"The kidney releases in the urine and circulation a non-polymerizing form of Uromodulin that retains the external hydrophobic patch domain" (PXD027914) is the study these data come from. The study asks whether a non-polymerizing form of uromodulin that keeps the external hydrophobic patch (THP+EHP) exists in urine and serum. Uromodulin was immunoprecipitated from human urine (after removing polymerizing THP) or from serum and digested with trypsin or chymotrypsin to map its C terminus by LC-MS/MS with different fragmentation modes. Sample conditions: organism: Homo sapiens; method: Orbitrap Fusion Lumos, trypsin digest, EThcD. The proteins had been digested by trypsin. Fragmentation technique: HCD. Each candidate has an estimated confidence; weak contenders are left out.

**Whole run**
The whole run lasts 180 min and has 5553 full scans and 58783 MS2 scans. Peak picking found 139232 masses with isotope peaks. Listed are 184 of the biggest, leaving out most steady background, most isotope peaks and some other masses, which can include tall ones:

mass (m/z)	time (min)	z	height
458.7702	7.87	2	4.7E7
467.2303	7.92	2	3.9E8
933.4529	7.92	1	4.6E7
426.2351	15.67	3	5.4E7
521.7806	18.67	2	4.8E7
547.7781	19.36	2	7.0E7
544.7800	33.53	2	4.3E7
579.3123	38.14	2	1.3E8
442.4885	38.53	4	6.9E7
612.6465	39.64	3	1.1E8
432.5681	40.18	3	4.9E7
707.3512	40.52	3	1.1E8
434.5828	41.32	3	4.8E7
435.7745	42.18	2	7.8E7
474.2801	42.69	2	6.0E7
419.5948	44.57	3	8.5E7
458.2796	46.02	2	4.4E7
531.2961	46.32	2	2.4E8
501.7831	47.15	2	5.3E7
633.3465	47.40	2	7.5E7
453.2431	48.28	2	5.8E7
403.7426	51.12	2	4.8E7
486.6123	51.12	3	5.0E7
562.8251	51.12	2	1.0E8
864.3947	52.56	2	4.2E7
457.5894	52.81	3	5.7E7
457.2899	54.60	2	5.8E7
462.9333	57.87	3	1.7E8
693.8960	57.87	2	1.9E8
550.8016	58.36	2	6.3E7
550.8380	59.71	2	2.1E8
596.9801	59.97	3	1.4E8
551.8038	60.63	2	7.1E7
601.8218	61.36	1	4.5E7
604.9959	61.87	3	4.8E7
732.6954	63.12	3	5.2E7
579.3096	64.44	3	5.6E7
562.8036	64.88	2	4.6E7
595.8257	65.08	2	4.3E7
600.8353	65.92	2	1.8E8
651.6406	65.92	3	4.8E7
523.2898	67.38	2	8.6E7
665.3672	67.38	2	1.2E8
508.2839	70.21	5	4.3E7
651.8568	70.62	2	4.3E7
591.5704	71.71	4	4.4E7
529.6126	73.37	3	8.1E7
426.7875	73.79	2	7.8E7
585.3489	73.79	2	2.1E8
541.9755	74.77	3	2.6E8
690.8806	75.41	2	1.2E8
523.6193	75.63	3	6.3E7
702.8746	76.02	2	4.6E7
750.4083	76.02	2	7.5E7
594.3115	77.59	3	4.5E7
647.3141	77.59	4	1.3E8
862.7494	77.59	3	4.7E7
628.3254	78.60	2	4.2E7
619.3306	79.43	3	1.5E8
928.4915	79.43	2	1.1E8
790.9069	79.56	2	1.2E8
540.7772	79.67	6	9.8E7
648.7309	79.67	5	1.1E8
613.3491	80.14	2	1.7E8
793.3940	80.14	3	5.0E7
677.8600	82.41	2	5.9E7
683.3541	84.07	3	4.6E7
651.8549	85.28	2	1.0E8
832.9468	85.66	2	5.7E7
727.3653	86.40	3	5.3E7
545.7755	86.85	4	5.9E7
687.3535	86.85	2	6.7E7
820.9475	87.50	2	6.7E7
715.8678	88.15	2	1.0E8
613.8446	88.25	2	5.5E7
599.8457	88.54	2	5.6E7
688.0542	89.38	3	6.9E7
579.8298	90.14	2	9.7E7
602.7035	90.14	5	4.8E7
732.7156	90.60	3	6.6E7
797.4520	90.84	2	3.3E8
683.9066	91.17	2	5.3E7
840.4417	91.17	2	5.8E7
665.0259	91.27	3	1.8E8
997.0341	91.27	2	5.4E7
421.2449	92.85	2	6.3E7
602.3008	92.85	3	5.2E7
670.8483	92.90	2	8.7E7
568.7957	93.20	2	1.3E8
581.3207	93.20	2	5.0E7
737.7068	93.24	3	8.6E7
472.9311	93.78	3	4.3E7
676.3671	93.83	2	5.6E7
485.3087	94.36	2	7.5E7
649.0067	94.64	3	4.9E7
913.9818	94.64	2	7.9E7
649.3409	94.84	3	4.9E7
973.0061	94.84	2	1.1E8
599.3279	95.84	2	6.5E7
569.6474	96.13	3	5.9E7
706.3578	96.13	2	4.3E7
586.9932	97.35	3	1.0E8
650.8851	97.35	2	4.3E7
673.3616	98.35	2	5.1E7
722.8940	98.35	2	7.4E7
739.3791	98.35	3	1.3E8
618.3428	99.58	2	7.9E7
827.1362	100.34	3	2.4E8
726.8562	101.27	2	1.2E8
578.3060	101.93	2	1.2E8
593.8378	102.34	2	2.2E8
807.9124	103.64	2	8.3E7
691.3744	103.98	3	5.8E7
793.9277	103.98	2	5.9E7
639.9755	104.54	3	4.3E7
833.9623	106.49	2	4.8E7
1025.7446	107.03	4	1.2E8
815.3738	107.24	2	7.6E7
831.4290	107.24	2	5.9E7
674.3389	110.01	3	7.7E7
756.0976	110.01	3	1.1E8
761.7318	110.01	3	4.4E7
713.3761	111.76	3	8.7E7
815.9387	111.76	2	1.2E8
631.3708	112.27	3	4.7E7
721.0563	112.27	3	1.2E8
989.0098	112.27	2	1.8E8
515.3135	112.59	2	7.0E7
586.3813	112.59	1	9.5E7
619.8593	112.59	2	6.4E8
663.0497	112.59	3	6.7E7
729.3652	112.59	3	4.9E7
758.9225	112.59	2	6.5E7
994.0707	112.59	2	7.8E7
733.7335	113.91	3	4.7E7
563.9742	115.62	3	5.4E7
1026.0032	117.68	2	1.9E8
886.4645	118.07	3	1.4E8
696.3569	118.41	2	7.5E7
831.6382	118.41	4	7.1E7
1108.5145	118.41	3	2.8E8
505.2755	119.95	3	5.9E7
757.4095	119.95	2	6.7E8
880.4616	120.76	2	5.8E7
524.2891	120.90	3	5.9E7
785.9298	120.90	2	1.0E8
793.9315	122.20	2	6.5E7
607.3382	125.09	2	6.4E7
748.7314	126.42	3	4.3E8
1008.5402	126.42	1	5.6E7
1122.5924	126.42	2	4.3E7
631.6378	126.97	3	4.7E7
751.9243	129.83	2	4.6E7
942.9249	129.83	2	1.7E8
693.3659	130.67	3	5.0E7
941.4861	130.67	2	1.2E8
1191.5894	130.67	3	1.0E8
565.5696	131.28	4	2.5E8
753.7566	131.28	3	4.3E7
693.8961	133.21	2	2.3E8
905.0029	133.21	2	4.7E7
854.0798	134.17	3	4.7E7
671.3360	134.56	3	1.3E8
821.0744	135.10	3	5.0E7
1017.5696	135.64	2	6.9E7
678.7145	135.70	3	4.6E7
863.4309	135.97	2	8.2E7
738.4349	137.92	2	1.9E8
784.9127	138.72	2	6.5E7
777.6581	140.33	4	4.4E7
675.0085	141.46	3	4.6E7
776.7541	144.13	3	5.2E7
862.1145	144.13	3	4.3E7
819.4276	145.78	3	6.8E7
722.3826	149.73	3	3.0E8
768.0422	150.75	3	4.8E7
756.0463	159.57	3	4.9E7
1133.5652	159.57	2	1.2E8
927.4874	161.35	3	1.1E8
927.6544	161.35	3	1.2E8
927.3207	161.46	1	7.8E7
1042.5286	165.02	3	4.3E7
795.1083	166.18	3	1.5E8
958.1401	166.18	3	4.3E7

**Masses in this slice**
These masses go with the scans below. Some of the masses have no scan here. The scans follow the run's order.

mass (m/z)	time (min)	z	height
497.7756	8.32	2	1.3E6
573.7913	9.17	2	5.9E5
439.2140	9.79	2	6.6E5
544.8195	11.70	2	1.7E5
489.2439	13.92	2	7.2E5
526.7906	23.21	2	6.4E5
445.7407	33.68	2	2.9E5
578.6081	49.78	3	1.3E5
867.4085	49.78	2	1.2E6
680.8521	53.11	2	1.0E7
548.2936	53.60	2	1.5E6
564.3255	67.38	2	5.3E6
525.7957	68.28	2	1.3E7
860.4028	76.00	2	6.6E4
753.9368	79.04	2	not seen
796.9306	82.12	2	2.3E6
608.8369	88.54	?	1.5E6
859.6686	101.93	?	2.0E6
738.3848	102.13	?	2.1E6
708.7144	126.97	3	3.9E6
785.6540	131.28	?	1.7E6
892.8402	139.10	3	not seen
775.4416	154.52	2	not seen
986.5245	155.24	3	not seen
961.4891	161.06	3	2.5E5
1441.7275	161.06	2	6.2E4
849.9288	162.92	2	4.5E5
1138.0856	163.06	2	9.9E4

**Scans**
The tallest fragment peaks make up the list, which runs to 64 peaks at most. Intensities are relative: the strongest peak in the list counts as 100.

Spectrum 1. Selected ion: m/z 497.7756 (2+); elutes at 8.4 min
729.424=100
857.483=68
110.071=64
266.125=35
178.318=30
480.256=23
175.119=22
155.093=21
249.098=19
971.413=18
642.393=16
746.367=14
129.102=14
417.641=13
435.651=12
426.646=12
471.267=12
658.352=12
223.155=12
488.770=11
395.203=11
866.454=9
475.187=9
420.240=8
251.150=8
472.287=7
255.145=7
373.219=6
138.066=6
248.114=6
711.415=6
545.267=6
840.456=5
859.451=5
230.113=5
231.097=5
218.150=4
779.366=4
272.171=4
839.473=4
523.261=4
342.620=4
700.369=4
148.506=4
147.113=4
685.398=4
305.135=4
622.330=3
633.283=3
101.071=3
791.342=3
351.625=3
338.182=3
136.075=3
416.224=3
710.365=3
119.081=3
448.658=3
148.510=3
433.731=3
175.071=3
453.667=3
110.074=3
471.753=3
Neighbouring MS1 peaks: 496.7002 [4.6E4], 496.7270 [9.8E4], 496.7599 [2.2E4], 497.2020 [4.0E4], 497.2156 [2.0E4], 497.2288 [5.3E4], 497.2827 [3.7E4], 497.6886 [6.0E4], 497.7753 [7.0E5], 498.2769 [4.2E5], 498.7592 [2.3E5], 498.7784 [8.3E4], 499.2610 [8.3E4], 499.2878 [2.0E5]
Best hit: HQSGIVTPR
P(correct): 0.99
Matched peaks: 101.071 -> imm Q; 110.071 -> imm H; 175.119 -> y1; 248.114 -> b2-H2O; 249.098 -> b2-NH3; 255.145 -> y2-NH3; 266.125 -> b2; 272.171 -> y2; 373.219 -> y3; 420.240 -> y8-H2O++; 472.287 -> y4; 488.770 -> prec-H2O++; 523.261 -> b5; 622.330 -> b6; 642.393 -> y6; 711.415 -> y7-H2O; 729.424 -> y7; 839.473 -> y8-H2O; 840.456 -> y8-NH3; 857.483 -> y8

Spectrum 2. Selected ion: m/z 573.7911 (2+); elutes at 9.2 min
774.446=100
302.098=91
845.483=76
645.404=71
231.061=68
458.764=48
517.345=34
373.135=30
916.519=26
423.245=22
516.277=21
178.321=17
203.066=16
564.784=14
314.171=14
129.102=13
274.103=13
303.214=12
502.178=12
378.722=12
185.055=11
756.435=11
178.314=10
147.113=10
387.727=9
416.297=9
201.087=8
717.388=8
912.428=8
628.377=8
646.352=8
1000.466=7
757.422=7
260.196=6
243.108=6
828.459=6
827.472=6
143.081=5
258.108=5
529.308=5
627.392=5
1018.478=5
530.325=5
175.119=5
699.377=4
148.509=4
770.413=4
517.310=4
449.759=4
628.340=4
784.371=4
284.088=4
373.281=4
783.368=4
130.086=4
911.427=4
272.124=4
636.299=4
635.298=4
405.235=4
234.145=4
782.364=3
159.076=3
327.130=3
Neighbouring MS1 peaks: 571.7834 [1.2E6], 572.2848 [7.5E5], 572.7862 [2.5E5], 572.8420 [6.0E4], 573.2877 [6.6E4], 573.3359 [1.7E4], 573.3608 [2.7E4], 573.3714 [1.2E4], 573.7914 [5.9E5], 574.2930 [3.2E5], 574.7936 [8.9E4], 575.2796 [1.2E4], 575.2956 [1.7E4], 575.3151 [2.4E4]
Best hit: DDAAGLQISTR
P(correct): 0.85
Matched peaks: 143.081 -> int AA; 175.119 -> y1; 203.066 -> a2; 231.061 -> b2; 258.108 -> int DAA; 274.103 -> a3; 284.088 -> b3-H2O; 302.098 -> b3; 373.135 -> b4; 378.722 -> y7-H2O++; 387.727 -> y7++; 423.245 -> y8++; 449.759 -> y9-H2O++; 458.764 -> y9++; 516.277 -> y10++; 564.784 -> prec-H2O++; 756.435 -> y7-H2O; 757.422 -> y7-NH3; 774.446 -> y7; 827.472 -> y8-H2O; 828.459 -> y8-NH3; 845.483 -> y8; 916.519 -> y9

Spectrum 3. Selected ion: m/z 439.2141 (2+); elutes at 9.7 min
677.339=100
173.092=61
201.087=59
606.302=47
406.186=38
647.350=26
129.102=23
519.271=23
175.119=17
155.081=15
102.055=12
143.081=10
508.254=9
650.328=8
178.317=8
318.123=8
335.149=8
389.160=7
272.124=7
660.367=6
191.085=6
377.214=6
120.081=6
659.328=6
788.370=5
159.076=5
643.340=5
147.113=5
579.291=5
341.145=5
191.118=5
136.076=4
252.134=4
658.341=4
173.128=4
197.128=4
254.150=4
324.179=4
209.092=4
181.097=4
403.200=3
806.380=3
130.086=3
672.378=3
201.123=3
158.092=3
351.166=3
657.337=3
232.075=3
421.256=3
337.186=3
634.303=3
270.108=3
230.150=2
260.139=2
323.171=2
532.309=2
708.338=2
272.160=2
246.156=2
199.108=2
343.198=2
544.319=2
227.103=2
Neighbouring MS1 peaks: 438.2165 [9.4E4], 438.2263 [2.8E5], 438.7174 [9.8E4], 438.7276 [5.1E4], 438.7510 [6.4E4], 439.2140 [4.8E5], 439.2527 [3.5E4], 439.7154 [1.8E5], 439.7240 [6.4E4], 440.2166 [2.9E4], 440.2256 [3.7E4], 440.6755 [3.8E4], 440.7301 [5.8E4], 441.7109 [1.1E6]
Best hit: AEASIAC(+57.02)R
P(correct): 0.75
Competing matches: AEASLAC(+57.02)R, probability 0.25
Leucine and isoleucine cannot be told apart here.
Matched peaks for the first candidate: 102.055 -> imm E; 158.092 -> y1-NH3; 159.076 -> int AS; 173.092 -> a2; 173.128 -> int SI-CO; 175.119 -> y1; 201.087 -> b2; 201.123 -> int SI; 232.075 -> int AC(+57.02); 254.150 -> int ASI-H2O; 260.139 -> y4++; 272.124 -> b3; 272.160 -> int ASI; 318.123 -> y2-NH3; 335.149 -> y2; 341.145 -> b4-H2O; 343.198 -> int ASIA; 389.160 -> y3-NH3; 406.186 -> y3; 519.271 -> y4; 606.302 -> y5; 659.328 -> y6-H2O; 677.339 -> y6; 788.370 -> y7-H2O; 806.380 -> y7

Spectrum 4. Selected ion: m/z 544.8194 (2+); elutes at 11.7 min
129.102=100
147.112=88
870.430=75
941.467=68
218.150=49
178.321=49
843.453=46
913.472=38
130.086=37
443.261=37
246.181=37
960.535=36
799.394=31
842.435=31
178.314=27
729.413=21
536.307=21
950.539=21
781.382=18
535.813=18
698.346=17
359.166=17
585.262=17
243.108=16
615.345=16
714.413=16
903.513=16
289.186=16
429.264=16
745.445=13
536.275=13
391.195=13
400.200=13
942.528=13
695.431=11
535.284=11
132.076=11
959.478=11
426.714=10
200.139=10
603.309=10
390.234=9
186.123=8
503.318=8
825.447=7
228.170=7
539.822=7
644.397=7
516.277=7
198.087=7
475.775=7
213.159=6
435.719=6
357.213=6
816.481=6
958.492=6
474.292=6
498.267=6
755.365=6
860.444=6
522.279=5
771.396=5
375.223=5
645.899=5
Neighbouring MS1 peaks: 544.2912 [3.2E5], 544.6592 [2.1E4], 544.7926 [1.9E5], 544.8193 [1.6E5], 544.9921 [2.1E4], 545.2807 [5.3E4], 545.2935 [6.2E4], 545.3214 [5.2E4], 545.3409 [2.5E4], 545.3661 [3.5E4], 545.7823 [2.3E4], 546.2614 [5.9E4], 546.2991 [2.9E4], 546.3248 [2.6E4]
Best hit: KGSATAVVEVK
P(correct): 0.99
Matched peaks: 129.102 -> y1-H2O; 130.086 -> y1-NH3; 147.112 -> y1; 186.123 -> b2; 228.170 -> y2-H2O; 246.181 -> y2; 357.213 -> y3-H2O; 375.223 -> y3; 474.292 -> y4; 498.267 -> b6-H2O; 516.277 -> b6; 535.813 -> prec-H2O++; 536.307 -> prec-NH3++; 615.345 -> b7; 644.397 -> y6; 714.413 -> b8; 745.445 -> y7; 816.481 -> y8; 825.447 -> b9-H2O; 843.453 -> b9; 903.513 -> y9; 942.528 -> b10; 960.535 -> y10
Probably co-isolated: SDRPELTAAK, 2+, precursor 544.29. Ions: 218.150 -> y2; 289.186 -> y3; 359.166 -> b3; 390.234 -> y4; 503.318 -> y5; 585.262 -> b5; 698.346 -> b6; 729.413 -> y7; 799.394 -> b7; 870.430 -> b8; 941.467 -> b9

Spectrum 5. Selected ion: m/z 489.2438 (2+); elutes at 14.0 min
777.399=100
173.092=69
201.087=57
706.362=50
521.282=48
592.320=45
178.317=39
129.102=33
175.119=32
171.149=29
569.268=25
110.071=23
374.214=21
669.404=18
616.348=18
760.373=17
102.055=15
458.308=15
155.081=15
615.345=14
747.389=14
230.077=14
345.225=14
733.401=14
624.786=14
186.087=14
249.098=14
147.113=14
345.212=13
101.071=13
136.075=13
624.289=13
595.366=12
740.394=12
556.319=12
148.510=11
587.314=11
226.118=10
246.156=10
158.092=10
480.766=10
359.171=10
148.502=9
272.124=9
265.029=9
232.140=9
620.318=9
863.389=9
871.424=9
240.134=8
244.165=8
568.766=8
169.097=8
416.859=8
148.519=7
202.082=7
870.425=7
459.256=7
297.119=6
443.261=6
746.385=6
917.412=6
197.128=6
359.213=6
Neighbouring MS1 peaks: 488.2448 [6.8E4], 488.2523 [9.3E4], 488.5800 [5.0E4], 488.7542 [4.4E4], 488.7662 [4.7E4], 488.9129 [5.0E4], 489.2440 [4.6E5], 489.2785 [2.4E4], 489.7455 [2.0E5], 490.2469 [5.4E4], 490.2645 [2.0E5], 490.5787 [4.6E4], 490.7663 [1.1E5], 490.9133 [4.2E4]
Best hit: AEANAFQAR
P(correct): 0.99
Matched peaks: 101.071 -> imm Q; 102.055 -> imm E; 158.092 -> y1-NH3; 173.092 -> a2; 175.119 -> y1; 186.087 -> int AN; 201.087 -> b2; 246.156 -> y2; 272.124 -> b3; 374.214 -> y3; 521.282 -> y4; 592.320 -> y5; 706.362 -> y6; 760.373 -> y7-NH3; 777.399 -> y7

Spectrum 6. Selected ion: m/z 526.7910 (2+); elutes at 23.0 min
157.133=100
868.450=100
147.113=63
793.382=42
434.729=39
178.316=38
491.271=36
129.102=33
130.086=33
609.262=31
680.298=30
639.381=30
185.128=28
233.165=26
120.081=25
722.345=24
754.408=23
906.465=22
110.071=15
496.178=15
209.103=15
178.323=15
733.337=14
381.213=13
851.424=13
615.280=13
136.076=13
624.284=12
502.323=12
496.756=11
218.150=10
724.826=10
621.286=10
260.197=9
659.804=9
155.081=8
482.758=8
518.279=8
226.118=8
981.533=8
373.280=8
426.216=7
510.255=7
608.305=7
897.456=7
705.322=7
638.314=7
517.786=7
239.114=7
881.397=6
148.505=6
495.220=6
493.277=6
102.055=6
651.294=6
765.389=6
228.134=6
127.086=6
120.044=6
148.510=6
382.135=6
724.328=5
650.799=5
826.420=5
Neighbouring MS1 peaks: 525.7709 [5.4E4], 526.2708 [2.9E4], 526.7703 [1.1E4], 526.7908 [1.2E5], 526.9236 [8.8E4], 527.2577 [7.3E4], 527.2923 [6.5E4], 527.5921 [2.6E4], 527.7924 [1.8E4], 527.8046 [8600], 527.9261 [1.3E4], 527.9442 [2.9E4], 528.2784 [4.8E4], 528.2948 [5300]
Best hit: ALNDHELIK
P(correct): 0.99
Matched peaks: 102.055 -> imm E; 110.071 -> imm H; 129.102 -> y1-H2O; 130.086 -> y1-NH3; 147.113 -> y1; 157.133 -> a2; 185.128 -> b2; 228.134 -> int LN; 260.197 -> y2; 373.280 -> y3; 382.135 -> int DHE; 426.216 -> y7-NH3++; 434.729 -> y7++; 482.758 -> y8-NH3++; 491.271 -> y8++; 493.277 -> int HELI; 495.220 -> int DHEL; 496.178 -> int NDHE; 502.323 -> y4; 517.786 -> prec-H2O++; 518.279 -> prec-NH3++; 639.381 -> y5; 680.298 -> b6; 754.408 -> y6; 765.389 -> a7; 793.382 -> b7; 851.424 -> y7-NH3; 868.450 -> y7; 906.465 -> b8; 981.533 -> y8
Probably co-isolated: LFAHTQNEQEYAK, 3+, precursor 526.92. Ions: 218.150 -> y2; 381.213 -> y3; 510.255 -> y4; 638.314 -> y5; 881.397 -> y7

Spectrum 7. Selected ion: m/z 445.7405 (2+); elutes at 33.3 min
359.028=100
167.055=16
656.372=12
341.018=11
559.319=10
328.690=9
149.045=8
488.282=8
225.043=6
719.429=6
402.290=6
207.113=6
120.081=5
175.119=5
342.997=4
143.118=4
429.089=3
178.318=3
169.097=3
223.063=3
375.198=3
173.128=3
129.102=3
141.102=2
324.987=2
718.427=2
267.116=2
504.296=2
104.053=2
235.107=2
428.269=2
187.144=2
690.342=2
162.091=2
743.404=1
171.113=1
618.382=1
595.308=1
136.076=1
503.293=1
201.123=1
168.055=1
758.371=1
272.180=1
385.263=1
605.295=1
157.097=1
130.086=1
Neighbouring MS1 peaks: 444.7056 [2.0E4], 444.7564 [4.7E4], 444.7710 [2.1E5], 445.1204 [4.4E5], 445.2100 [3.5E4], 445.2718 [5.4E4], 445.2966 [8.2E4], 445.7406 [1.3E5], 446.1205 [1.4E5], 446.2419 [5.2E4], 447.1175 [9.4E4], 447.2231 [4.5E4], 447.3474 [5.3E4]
Best hit: FSPALAER
P(correct): 0.99
Matched peaks: 120.081 -> imm F; 175.119 -> y1; 207.113 -> a2; 235.107 -> b2; 328.690 -> y6++; 375.198 -> y3; 488.282 -> y4; 559.319 -> y5; 656.372 -> y6; 743.404 -> y7

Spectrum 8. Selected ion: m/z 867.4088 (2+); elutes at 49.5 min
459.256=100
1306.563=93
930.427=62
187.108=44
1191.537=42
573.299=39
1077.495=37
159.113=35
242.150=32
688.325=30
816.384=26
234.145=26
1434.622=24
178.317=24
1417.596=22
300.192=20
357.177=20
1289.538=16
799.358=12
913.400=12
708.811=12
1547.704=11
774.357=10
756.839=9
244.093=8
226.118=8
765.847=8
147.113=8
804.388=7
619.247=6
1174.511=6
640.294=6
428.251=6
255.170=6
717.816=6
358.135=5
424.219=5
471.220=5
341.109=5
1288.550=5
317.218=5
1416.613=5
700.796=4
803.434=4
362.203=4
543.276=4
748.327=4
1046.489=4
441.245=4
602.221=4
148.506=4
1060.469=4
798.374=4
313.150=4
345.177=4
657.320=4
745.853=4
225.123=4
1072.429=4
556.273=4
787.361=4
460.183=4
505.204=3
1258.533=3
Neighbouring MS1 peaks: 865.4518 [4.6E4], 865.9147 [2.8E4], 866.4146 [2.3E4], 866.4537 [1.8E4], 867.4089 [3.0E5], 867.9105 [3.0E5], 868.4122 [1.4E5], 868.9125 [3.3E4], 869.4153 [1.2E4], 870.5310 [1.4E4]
Best hit: SVLQDNFNQDNPQSK
P(correct): 0.99
Matched peaks: 147.113 -> y1; 159.113 -> a2; 187.108 -> b2; 226.118 -> int PQ; 234.145 -> y2; 242.150 -> int LQ; 244.093 -> int QD; 300.192 -> b3; 313.150 -> int PQS; 345.177 -> y3-NH3; 357.177 -> int LQD; 358.135 -> int QDN; 362.203 -> y3; 428.251 -> b4; 441.245 -> y4-H2O; 459.256 -> y4; 471.220 -> int LQDN; 505.204 -> int QDNF; 543.276 -> b5; 556.273 -> y5-NH3; 573.299 -> y5; 640.294 -> b6-NH3; 657.320 -> b6; 688.325 -> y6; 708.811 -> y12-H2O++; 717.816 -> y12++; 765.847 -> y13-NH3++; 774.357 -> y13++; 787.361 -> b7-NH3; 798.374 -> y7-H2O; 799.358 -> y7-NH3; 804.388 -> b7; 816.384 -> y7; 913.400 -> y8-NH3; 930.427 -> y8; 1046.489 -> b9; 1060.469 -> y9-NH3; 1077.495 -> y9; 1174.511 -> y10-NH3; 1191.537 -> y10; 1258.533 -> b11-NH3; 1288.550 -> y11-H2O; 1289.538 -> y11-NH3; 1306.563 -> y11; 1416.613 -> y12-H2O; 1417.596 -> y12-NH3; 1434.622 -> y12; 1547.704 -> y13

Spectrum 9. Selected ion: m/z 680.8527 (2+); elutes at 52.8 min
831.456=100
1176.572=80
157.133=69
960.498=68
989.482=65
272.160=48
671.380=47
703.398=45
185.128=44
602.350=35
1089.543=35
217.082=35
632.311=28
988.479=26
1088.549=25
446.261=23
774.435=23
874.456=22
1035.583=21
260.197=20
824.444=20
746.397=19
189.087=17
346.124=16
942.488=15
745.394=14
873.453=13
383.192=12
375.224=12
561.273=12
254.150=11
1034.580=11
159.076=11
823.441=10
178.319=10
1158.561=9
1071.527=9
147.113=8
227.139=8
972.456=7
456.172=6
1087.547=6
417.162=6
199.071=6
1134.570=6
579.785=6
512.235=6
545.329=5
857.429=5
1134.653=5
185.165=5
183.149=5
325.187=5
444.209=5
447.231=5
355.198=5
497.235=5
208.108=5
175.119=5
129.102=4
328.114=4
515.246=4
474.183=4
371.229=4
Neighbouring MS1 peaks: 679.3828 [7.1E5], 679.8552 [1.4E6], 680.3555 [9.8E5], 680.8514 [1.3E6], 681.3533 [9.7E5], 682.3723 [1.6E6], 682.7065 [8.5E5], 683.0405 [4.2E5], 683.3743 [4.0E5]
Best hit: ALSEEGATGVADLK
P(correct): 0.99
Matched peaks: 129.102 -> y1-H2O; 147.113 -> y1; 157.133 -> a2; 185.128 -> b2; 189.087 -> int SE-CO; 199.071 -> int SE-H2O; 217.082 -> int SE; 254.150 -> b3-H2O; 260.197 -> y2; 272.160 -> b3; 328.114 -> int SEE-H2O; 346.124 -> int SEE; 375.224 -> y3; 383.192 -> b4-H2O; 446.261 -> y4; 512.235 -> b5-H2O; 545.329 -> y5; 579.785 -> y12-H2O++; 602.350 -> y6; 703.398 -> y7; 774.435 -> y8; 831.456 -> y9; 942.488 -> y10-H2O; 960.498 -> y10; 1071.527 -> y11-H2O; 1089.543 -> y11; 1158.561 -> y12-H2O; 1176.572 -> y12
Probably co-isolated: SALVDQLANSNAR, 2+, precursor 679.86. Ions: 159.076 -> b2; 175.119 -> y1; 371.229 -> b4; 447.231 -> y4; 561.273 -> y5; 632.311 -> y6; 745.394 -> y7; 873.453 -> y8; 988.479 -> y9; 1087.547 -> y10

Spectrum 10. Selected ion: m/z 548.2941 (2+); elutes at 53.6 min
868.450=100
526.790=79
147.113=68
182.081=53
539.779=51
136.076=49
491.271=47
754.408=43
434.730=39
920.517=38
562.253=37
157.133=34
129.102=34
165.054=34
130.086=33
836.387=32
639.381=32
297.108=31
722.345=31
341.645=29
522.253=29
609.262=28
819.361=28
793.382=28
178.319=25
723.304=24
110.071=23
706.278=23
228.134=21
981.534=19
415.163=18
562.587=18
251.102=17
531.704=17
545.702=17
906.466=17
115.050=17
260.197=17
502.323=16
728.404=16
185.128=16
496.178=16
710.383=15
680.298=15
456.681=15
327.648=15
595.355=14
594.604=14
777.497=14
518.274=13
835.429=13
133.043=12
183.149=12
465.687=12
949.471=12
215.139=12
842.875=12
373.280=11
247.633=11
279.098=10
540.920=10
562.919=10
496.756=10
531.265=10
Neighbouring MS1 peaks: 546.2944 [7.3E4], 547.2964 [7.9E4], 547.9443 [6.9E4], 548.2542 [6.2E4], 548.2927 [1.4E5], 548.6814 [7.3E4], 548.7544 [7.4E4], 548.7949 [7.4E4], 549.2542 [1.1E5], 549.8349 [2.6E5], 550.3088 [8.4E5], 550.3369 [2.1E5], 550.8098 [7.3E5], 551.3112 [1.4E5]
Relative to scan 6, the neutral mass is about 43.01 Da heavier. The peaks in common include scan 6's y3, y4, y5, y6, y7, y7++, y8 and y8++. Moved by the same mass: scan 6's b2 to 228.134, b6 to 723.304, b7 to 836.387, b8 to 949.471.
Best hit: (+43.01)-ALNDHELIK
P(correct): 0.85
Matched peaks: 110.071 -> imm H; 115.050 -> b1; 129.102 -> y1-H2O; 130.086 -> y1-NH3; 147.113 -> y1; 228.134 -> b2; 260.197 -> y2; 373.280 -> y3; 434.730 -> y7++; 491.271 -> y8++; 496.178 -> int NDHE; 502.323 -> y4; 539.779 -> prec-NH3++; 639.381 -> y5; 706.278 -> b6-NH3; 723.304 -> b6; 754.408 -> y6; 819.361 -> b7-NH3; 836.387 -> b7; 868.450 -> y7; 949.471 -> b8; 981.534 -> y8

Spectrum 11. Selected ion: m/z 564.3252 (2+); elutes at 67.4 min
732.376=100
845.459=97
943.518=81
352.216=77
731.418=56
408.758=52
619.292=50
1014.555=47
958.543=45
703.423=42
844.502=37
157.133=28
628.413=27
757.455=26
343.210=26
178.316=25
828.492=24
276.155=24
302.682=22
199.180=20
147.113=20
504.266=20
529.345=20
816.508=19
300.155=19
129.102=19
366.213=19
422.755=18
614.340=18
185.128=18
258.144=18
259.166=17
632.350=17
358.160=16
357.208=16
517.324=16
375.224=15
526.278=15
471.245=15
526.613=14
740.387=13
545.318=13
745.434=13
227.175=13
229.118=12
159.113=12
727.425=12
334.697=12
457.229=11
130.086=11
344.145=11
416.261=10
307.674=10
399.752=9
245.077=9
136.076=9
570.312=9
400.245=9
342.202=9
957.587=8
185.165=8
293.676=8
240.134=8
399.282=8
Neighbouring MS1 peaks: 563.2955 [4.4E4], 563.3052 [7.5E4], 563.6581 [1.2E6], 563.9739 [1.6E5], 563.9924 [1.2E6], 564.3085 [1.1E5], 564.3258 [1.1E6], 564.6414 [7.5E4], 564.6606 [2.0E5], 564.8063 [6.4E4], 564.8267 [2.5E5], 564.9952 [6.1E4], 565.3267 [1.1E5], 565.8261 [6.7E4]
Best hit: IADAEVLLQR
P(correct): 0.99
Matched peaks: 157.133 -> a2; 185.128 -> b2; 300.155 -> b3; 416.261 -> y3; 529.345 -> y4; 628.413 -> y5; 757.455 -> y6; 828.492 -> y7; 943.518 -> y8; 1014.555 -> y9
Probably co-isolated: RKPYSVILLDEVEK, 3+, precursor 563.66. Ions: 147.113 -> y1; 276.155 -> y2; 375.224 -> y3; 504.266 -> y4; 545.318 -> b4; 619.292 -> y5; 632.350 -> b5; 731.418 -> b6; 732.376 -> y6; 844.502 -> b7; 845.459 -> y7; 957.587 -> b8; 958.543 -> y8

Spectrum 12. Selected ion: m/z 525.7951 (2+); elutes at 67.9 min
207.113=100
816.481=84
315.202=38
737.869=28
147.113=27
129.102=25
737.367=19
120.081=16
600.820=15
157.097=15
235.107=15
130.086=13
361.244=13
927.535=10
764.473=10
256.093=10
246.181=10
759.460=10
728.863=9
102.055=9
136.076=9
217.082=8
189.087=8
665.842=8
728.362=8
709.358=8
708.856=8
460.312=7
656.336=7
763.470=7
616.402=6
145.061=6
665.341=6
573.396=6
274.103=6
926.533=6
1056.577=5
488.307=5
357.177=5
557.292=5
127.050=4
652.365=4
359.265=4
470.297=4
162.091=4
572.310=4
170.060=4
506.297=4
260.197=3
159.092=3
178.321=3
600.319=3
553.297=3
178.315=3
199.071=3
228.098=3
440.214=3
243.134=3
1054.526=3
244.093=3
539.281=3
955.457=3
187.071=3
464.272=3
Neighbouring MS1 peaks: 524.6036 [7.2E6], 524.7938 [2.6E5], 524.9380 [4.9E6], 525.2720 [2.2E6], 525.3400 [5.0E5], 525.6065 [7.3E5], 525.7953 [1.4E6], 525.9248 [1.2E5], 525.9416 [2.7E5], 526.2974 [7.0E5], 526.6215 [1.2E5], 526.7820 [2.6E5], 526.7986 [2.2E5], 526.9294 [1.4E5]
Best hit: SFGGEIVTLK
P(correct): 0.75
Competing matches: SFGGEIVTIK, probability 0.20
Leucine and isoleucine cannot be told apart here.
Matched peaks for the first candidate: 102.055 -> imm E; 120.081 -> imm F; 129.102 -> y1-H2O; 130.086 -> y1-NH3; 147.113 -> y1; 187.071 -> int GE; 207.113 -> a2; 235.107 -> b2; 243.134 -> int EI; 244.093 -> int GGE; 260.197 -> y2; 357.177 -> int GGEI; 361.244 -> y3; 460.312 -> y4; 573.396 -> y5; 759.460 -> y7; 816.481 -> y8

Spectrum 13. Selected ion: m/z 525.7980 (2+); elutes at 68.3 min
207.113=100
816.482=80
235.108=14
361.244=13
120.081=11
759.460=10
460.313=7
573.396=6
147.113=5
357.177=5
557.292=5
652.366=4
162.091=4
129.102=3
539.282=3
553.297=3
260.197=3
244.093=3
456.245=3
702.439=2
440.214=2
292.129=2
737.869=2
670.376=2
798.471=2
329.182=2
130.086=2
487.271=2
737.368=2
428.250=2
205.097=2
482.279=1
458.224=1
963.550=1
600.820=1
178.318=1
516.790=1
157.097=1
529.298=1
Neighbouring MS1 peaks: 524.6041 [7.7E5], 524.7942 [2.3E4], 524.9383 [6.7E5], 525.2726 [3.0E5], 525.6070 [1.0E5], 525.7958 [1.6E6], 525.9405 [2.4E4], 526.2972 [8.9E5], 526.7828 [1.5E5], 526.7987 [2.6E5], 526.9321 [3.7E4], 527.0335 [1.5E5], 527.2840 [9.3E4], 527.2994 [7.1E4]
Best hit: SFGGEIVTLK
P(correct): 0.75
Competing matches: SFGGEIVTIK, probability 0.20
Leucine and isoleucine cannot be told apart here.
Matched peaks for the first candidate: 120.081 -> imm F; 129.102 -> y1-H2O; 130.086 -> y1-NH3; 147.113 -> y1; 205.097 -> int FG; 207.113 -> a2; 235.108 -> b2; 244.093 -> int GGE; 260.197 -> y2; 292.129 -> b3; 357.177 -> int GGEI; 361.244 -> y3; 460.313 -> y4; 482.279 -> y9++; 516.790 -> prec-H2O++; 573.396 -> y5; 702.439 -> y6; 759.460 -> y7; 798.471 -> y8-H2O; 816.482 -> y8; 963.550 -> y9

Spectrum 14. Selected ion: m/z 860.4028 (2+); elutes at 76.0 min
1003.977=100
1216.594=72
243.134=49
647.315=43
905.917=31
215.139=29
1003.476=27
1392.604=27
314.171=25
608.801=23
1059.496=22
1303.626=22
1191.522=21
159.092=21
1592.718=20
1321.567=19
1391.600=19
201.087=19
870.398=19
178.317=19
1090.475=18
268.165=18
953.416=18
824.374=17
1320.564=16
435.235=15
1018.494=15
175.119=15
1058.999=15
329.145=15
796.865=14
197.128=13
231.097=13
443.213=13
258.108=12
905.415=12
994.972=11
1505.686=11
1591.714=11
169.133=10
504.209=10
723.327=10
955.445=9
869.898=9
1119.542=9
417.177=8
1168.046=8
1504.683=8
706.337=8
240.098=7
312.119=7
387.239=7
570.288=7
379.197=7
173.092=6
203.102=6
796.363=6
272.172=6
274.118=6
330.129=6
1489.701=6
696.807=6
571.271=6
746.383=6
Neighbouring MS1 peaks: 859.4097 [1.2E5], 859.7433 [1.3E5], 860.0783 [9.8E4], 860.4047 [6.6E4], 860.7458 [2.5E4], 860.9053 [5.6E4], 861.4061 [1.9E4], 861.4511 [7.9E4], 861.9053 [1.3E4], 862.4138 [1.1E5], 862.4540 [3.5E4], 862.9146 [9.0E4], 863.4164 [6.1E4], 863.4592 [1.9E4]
Best hit: TEWSPTGTNVPDYPR
P(correct): 0.99
Matched peaks: 159.092 -> imm W; 175.119 -> y1; 203.102 -> a2; 231.097 -> b2; 272.172 -> y2; 417.177 -> b3; 435.235 -> y3; 504.209 -> b4; 570.288 -> int PTGTNV; 608.801 -> y11++; 647.315 -> y5; 746.383 -> y6; 1018.494 -> y9; 1119.542 -> y10; 1216.594 -> y11; 1303.626 -> y12; 1489.701 -> y13

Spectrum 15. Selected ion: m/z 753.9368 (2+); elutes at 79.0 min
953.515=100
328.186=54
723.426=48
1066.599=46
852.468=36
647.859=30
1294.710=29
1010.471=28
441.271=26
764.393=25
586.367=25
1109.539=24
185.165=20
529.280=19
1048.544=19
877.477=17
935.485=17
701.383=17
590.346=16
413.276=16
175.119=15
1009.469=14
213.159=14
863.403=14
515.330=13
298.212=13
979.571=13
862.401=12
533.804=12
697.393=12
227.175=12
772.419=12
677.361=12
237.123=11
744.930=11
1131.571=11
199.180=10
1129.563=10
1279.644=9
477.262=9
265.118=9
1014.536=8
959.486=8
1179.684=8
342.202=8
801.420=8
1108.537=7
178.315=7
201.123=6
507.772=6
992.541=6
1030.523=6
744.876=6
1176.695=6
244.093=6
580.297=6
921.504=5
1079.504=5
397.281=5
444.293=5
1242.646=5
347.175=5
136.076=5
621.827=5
Best hit: IVDLLTEHAAAVVR
P(correct): 0.99
Matched peaks: 175.119 -> y1; 185.165 -> a2; 199.180 -> int LL-CO; 213.159 -> b2; 227.175 -> int LL; 328.186 -> b3; 342.202 -> int DLL; 413.276 -> a4; 441.271 -> b4; 444.293 -> y4; 477.262 -> y9++; 515.330 -> y5; 533.804 -> y10++; 586.367 -> y6; 590.346 -> y11++; 647.859 -> y12++; 697.393 -> y13++; 723.426 -> y7; 744.930 -> prec-H2O++; 852.468 -> y8; 921.504 -> b8; 953.515 -> y9; 992.541 -> b9; 1066.599 -> y10; 1179.684 -> y11; 1294.710 -> y12

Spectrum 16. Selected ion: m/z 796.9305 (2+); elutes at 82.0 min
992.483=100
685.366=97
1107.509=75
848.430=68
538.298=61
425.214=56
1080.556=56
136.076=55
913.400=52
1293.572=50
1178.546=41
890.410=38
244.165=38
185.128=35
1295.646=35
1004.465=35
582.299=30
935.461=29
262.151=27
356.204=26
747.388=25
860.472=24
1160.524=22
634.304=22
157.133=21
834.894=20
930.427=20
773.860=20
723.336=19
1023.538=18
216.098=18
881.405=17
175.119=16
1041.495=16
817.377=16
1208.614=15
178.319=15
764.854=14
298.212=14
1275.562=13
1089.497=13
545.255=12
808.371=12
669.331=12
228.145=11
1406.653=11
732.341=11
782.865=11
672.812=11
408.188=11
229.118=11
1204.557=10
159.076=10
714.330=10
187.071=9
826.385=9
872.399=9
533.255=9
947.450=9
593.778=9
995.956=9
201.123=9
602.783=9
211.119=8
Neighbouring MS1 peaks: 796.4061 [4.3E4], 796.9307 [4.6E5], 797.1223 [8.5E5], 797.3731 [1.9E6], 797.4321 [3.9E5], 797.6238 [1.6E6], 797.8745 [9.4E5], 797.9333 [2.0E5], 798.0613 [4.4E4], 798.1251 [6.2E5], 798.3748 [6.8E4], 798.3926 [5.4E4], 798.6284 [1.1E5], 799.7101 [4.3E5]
Best hit: ALLSQGYIITSSDPK
P(correct): 0.99
Matched peaks: 136.076 -> imm Y; 157.133 -> a2; 185.128 -> b2; 244.165 -> y2; 298.212 -> b3; 533.255 -> y5; 634.304 -> y6; 747.388 -> y7; 860.472 -> y8; 1023.538 -> y9; 1080.556 -> y10; 1208.614 -> y11; 1295.646 -> y12

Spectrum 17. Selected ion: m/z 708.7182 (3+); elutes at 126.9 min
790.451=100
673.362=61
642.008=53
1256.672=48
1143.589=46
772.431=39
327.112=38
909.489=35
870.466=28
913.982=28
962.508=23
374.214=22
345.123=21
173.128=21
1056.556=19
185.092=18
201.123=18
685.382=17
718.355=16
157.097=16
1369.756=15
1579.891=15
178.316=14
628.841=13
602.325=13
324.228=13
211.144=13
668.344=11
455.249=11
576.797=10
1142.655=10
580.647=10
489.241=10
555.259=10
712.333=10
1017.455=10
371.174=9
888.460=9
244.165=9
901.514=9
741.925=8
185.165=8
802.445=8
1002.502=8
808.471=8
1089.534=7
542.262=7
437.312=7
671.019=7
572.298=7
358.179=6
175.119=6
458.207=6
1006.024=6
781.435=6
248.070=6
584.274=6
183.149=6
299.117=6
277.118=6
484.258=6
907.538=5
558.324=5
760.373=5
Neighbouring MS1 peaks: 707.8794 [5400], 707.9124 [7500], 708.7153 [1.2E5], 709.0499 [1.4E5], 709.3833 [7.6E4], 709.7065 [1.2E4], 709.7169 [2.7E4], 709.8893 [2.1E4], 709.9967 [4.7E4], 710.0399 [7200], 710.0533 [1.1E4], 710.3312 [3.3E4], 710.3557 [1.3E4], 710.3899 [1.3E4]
Best hit: ISPSC(+57.02)PLILSFHVALDQAR
P(correct): 0.90
Matched peaks: 157.097 -> int SP-CO; 173.128 -> a2; 175.119 -> y1; 183.149 -> int PL-CO; 185.092 -> int SP; 201.123 -> b2; 211.144 -> int PL; 248.070 -> int SC(+57.02); 324.228 -> int PLI; 327.112 -> int PSC(+57.02)-H2O; 345.123 -> int PSC(+57.02); 371.174 -> int C(+57.02)PL; 374.214 -> y3; 437.312 -> int PLIL; 455.249 -> y8++; 458.207 -> int SC(+57.02)PL; 484.258 -> int C(+57.02)PLI; 489.241 -> y4; 555.259 -> int PSC(+57.02)PL; 572.298 -> y10++; 602.325 -> y5; 628.841 -> y11++; 642.008 -> y17+++; 668.344 -> int PSC(+57.02)PLI; 671.019 -> y18+++; 673.362 -> y6; 685.382 -> y12++; 741.925 -> y13++; 772.431 -> y7; 790.451 -> y14++; 870.466 -> y15++; 909.489 -> y8; 913.982 -> y16++; 962.508 -> y17++; 1006.024 -> y18++; 1056.556 -> y9; 1143.589 -> y10; 1256.672 -> y11; 1369.756 -> y12; 1579.891 -> y14

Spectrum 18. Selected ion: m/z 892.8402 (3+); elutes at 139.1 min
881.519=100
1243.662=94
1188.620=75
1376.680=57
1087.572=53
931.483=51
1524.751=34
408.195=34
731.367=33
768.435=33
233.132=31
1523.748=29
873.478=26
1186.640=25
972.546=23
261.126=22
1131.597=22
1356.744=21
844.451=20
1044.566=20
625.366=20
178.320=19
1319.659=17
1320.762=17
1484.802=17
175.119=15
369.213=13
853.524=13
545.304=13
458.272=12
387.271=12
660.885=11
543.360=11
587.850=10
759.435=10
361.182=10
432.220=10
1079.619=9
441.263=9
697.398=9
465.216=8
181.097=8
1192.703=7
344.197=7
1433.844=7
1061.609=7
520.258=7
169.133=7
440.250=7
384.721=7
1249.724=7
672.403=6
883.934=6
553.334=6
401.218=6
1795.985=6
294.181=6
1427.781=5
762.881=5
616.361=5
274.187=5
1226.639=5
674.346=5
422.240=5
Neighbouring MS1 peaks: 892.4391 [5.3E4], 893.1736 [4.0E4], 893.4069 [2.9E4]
Best hit: RSTIPAAALPTLGALGVDVNSEGVLVR
P(correct): 0.99
Matched peaks: 175.119 -> y1; 274.187 -> y2; 369.213 -> int PTLG; 384.721 -> b8++; 387.271 -> y3; 440.250 -> int PTLGA; 441.263 -> b9++; 458.272 -> b4; 543.360 -> y5; 553.334 -> int PTLGAL; 587.850 -> b12-H2O++; 616.361 -> b13-H2O++; 625.366 -> b13++; 660.885 -> b14++; 672.403 -> y6; 697.398 -> b7; 759.435 -> y7; 768.435 -> b8; 853.524 -> a9; 873.478 -> y8; 881.519 -> b9; 972.546 -> y9; 1079.619 -> b11; 1087.572 -> y10; 1186.640 -> y11; 1192.703 -> b12; 1226.639 -> y12-NH3; 1243.662 -> y12; 1249.724 -> b13; 1320.762 -> b14; 1356.744 -> y13; 1427.781 -> y14; 1433.844 -> b15; 1484.802 -> y15; 1795.985 -> y18
Probably co-isolated: M(+15.99)LFGMGSLSLGELAGER, 2+, precursor 892.44. Ions: 261.126 -> b2; 361.182 -> y3; 408.195 -> b3; 432.220 -> y4; 465.216 -> b4; 545.304 -> y5; 674.346 -> y6; 731.367 -> y7; 844.451 -> y8; 931.483 -> y9; 1044.566 -> y10; 1131.597 -> y11; 1188.620 -> y12; 1319.659 -> y13; 1376.680 -> y14; 1523.748 -> y15

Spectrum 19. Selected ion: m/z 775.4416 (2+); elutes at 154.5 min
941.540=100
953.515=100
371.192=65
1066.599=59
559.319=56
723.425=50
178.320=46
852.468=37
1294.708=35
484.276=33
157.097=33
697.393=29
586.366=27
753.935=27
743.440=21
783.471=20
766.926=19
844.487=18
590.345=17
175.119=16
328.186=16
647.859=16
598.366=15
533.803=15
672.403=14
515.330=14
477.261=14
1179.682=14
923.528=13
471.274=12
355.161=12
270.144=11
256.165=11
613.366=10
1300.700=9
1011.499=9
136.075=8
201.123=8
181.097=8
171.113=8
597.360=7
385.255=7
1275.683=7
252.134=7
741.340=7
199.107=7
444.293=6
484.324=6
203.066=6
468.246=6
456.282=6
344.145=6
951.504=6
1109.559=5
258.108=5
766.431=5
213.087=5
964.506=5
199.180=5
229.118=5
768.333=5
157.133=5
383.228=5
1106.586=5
Compared with scan 15, this peptide measures about 43.01 Da heavier. Recurring here: that scan's y9++, y10, y10++, y11, y11++, y12, y12++ and y13++. Shifted by that mass: that scan's b2 to 256.165, b3 to 371.192, b4 to 484.276, b8 to 964.506.
Best hit: (+43.01)-IVDLLTEHAAAVVR
P(correct): 0.85
Matched peaks: 157.097 -> b1; 171.113 -> int AV; 175.119 -> y1; 201.123 -> int DL-CO; 229.118 -> int DL; 256.165 -> b2; 328.186 -> int VDL; 371.192 -> b3; 444.293 -> y4; 456.282 -> a4; 477.261 -> y9++; 484.276 -> b4; 515.330 -> y5; 533.803 -> y10++; 586.366 -> y6; 590.345 -> y11++; 597.360 -> b5; 647.859 -> y12++; 697.393 -> y13++; 723.425 -> y7; 766.431 -> prec-H2O++; 766.926 -> prec-NH3++; 852.468 -> y8; 953.515 -> y9; 964.506 -> b8; 1066.599 -> y10; 1106.586 -> b10; 1179.682 -> y11; 1294.708 -> y12

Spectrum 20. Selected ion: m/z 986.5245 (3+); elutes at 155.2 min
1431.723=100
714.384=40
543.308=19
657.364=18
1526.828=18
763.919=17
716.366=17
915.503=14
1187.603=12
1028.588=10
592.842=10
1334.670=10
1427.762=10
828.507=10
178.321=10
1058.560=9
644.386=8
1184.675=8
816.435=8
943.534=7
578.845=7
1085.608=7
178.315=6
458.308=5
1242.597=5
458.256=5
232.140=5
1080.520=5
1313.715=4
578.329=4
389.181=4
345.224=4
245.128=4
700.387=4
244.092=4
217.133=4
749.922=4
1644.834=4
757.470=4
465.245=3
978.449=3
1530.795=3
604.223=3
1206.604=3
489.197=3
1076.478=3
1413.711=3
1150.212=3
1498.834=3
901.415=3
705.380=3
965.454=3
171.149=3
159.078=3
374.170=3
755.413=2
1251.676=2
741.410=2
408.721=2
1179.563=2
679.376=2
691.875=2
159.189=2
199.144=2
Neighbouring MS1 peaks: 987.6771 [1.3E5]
Best hit: VVEHLTHVLGVENVPFEDDALWLLGR
P(correct): 0.99
Matched peaks: 171.149 -> a2; 199.144 -> b2; 217.133 -> int PF-CO; 232.140 -> y2; 244.092 -> int EN; 245.128 -> int PF; 345.224 -> y3; 374.170 -> int PFE; 408.721 -> b7++; 458.256 -> b8++; 458.308 -> y4; 465.245 -> b4; 489.197 -> int PFED; 543.308 -> b10++; 578.329 -> b5; 592.842 -> b11++; 604.223 -> int PFEDD; 644.386 -> y5; 657.364 -> b12++; 679.376 -> b6; 705.380 -> b13-H2O++; 714.384 -> b13++; 716.366 -> y12++; 757.470 -> y6; 763.919 -> b14++; 816.435 -> b7; 828.507 -> y7; 915.503 -> b8; 943.534 -> y8; 1028.588 -> b9; 1058.560 -> y9; 1085.608 -> b10; 1184.675 -> b11; 1187.603 -> y10; 1313.715 -> b12; 1334.670 -> y11; 1413.711 -> y12-H2O; 1427.762 -> b13; 1431.723 -> y12; 1498.834 -> a14; 1526.828 -> b14; 1530.795 -> y13; 1644.834 -> y14

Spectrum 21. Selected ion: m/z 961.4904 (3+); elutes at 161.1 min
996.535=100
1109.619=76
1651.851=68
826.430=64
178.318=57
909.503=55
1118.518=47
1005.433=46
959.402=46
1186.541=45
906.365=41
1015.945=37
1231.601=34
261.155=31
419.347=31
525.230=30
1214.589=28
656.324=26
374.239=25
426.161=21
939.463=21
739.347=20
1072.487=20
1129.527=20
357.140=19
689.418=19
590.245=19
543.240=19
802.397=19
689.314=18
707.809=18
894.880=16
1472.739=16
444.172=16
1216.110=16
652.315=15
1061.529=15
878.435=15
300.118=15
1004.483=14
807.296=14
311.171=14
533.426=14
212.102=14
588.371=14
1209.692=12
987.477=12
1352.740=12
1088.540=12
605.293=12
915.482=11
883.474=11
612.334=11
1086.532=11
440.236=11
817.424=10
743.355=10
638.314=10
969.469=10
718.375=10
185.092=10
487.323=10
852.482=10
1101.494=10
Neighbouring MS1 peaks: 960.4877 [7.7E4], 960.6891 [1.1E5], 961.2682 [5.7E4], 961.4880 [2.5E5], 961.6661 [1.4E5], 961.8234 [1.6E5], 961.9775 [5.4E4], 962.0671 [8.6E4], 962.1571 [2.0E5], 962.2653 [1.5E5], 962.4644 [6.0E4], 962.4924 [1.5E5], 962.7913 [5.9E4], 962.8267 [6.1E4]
Best hit: MANPDDYVVLIPSDGSVISGYTTIINK
P(correct): 0.99
Matched peaks: 185.092 -> int PS; 212.102 -> int NP; 261.155 -> y2; 300.118 -> int PSD; 357.140 -> int PSDG; 374.239 -> y3; 444.172 -> int PSDGS; 487.323 -> y4; 543.240 -> int PSDGSV; 588.371 -> y5; 590.245 -> int PDDYV; 689.314 -> int PDDYVV; 689.418 -> y6; 807.296 -> b7; 817.424 -> y16-H2O++; 826.430 -> y16++; 852.482 -> y7; 906.365 -> b8; 909.503 -> y8; 996.535 -> y9; 1005.433 -> b9; 1101.494 -> b10-NH3; 1109.619 -> y10; 1118.518 -> b10; 1231.601 -> b11; 1352.740 -> y13; 1651.851 -> y16

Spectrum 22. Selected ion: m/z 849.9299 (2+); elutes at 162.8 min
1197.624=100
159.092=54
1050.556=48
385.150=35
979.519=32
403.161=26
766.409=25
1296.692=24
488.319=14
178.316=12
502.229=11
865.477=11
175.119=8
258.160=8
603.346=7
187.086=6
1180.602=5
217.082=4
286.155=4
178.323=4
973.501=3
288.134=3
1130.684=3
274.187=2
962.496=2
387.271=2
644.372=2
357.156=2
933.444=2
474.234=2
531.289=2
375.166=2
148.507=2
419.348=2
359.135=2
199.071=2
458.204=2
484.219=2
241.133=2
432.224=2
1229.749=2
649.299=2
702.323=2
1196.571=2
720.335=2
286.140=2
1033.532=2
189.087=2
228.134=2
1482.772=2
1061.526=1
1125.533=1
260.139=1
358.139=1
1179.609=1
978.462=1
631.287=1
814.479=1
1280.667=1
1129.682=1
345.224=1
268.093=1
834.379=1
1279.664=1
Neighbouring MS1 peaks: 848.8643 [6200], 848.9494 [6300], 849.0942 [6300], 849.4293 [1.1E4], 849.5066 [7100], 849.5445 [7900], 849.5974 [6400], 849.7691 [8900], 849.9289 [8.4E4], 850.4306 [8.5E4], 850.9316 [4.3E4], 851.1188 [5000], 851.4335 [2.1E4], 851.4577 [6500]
Best hit: DTWVFANVYDTLVR
P(correct): 0.99
Matched peaks: 159.092 -> imm W; 175.119 -> y1; 189.087 -> a2; 199.071 -> b2-H2O; 217.082 -> b2; 258.160 -> int WV-CO; 260.139 -> int TW-CO; 274.187 -> y2; 286.155 -> int WV; 288.134 -> int TW; 375.166 -> a3; 385.150 -> b3-H2O; 387.271 -> y3; 403.161 -> b3; 432.224 -> int VFAN; 474.234 -> a4; 484.219 -> b4-H2O; 488.319 -> y4; 502.229 -> b4; 603.346 -> y5; 631.287 -> b5-H2O; 649.299 -> b5; 702.323 -> b6-H2O; 720.335 -> b6; 766.409 -> y6; 834.379 -> b7; 865.477 -> y7; 933.444 -> b8; 962.496 -> y8-NH3; 979.519 -> y8; 1033.532 -> y9-NH3; 1050.556 -> y9; 1179.609 -> y10-H2O; 1180.602 -> y10-NH3; 1197.624 -> y10; 1279.664 -> y11-NH3; 1280.667 -> y11-NH3 isotope; 1296.692 -> y11; 1482.772 -> y12

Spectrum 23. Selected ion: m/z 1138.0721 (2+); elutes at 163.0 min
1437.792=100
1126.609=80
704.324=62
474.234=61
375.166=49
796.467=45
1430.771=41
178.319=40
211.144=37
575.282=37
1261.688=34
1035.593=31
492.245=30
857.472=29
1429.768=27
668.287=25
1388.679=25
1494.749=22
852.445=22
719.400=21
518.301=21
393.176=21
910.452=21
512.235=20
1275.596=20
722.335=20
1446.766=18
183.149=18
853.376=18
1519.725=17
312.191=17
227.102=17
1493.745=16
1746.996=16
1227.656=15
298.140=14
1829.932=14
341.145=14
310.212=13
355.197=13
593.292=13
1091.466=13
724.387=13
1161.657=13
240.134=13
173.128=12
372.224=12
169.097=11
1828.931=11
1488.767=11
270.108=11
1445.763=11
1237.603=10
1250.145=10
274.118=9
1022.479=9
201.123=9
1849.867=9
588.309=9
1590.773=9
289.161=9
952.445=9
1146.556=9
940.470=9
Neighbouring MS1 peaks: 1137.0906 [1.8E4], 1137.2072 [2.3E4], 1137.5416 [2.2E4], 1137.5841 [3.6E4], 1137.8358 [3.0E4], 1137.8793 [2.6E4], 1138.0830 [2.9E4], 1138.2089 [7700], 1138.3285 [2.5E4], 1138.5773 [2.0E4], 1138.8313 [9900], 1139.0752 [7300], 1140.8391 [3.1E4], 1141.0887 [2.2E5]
Best hit: LVLNDETTLEC(+57.02)DLAVLADGGR with an M+1 precursor
P(correct): 0.60
Competing matches: LTLNDETVLEC(+57.02)DLAVLADGGR with an M+1 precursor, probability 0.10
Different peptides fit this precursor.
Matched peaks for the first candidate: 289.161 -> y3; 588.309 -> y6; 1022.479 -> y19-H2O++; 1146.556 -> y11; 1275.596 -> y12; 1388.679 -> y13; 1590.773 -> y15

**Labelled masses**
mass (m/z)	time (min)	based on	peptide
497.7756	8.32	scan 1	HQSGIVTPR
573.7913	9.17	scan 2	DDAAGLQISTR
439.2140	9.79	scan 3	AEASIAC(+57.02)R (I or L uncertain)
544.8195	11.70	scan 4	KGSATAVVEVK
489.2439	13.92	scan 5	AEANAFQAR
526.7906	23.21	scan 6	ALNDHELIK
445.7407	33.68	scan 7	FSPALAER
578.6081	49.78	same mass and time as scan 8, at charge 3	SVLQDNFNQDNPQSK
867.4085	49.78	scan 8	SVLQDNFNQDNPQSK
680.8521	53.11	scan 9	ALSEEGATGVADLK
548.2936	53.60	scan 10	(+43.01)-ALNDHELIK
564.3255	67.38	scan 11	IADAEVLLQR
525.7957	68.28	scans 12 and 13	SFGGEIVTLK (I or L uncertain)
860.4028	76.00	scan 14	TEWSPTGTNVPDYPR
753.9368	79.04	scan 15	IVDLLTEHAAAVVR
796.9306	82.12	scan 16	ALLSQGYIITSSDPK
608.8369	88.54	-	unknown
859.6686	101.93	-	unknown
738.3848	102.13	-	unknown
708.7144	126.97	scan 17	ISPSC(+57.02)PLILSFHVALDQAR
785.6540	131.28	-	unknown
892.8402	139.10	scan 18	RSTIPAAALPTLGALGVDVNSEGVLVR
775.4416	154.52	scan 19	(+43.01)-IVDLLTEHAAAVVR
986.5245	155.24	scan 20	VVEHLTHVLGVENVPFEDDALWLLGR
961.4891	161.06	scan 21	MANPDDYVVLIPSDGSVISGYTTIINK
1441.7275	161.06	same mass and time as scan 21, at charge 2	MANPDDYVVLIPSDGSVISGYTTIINK
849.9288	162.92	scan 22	DTWVFANVYDTLVR
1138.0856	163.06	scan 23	LVLNDETTLEC(+57.02)DLAVLADGGR with an M+1 precursor (uncertain)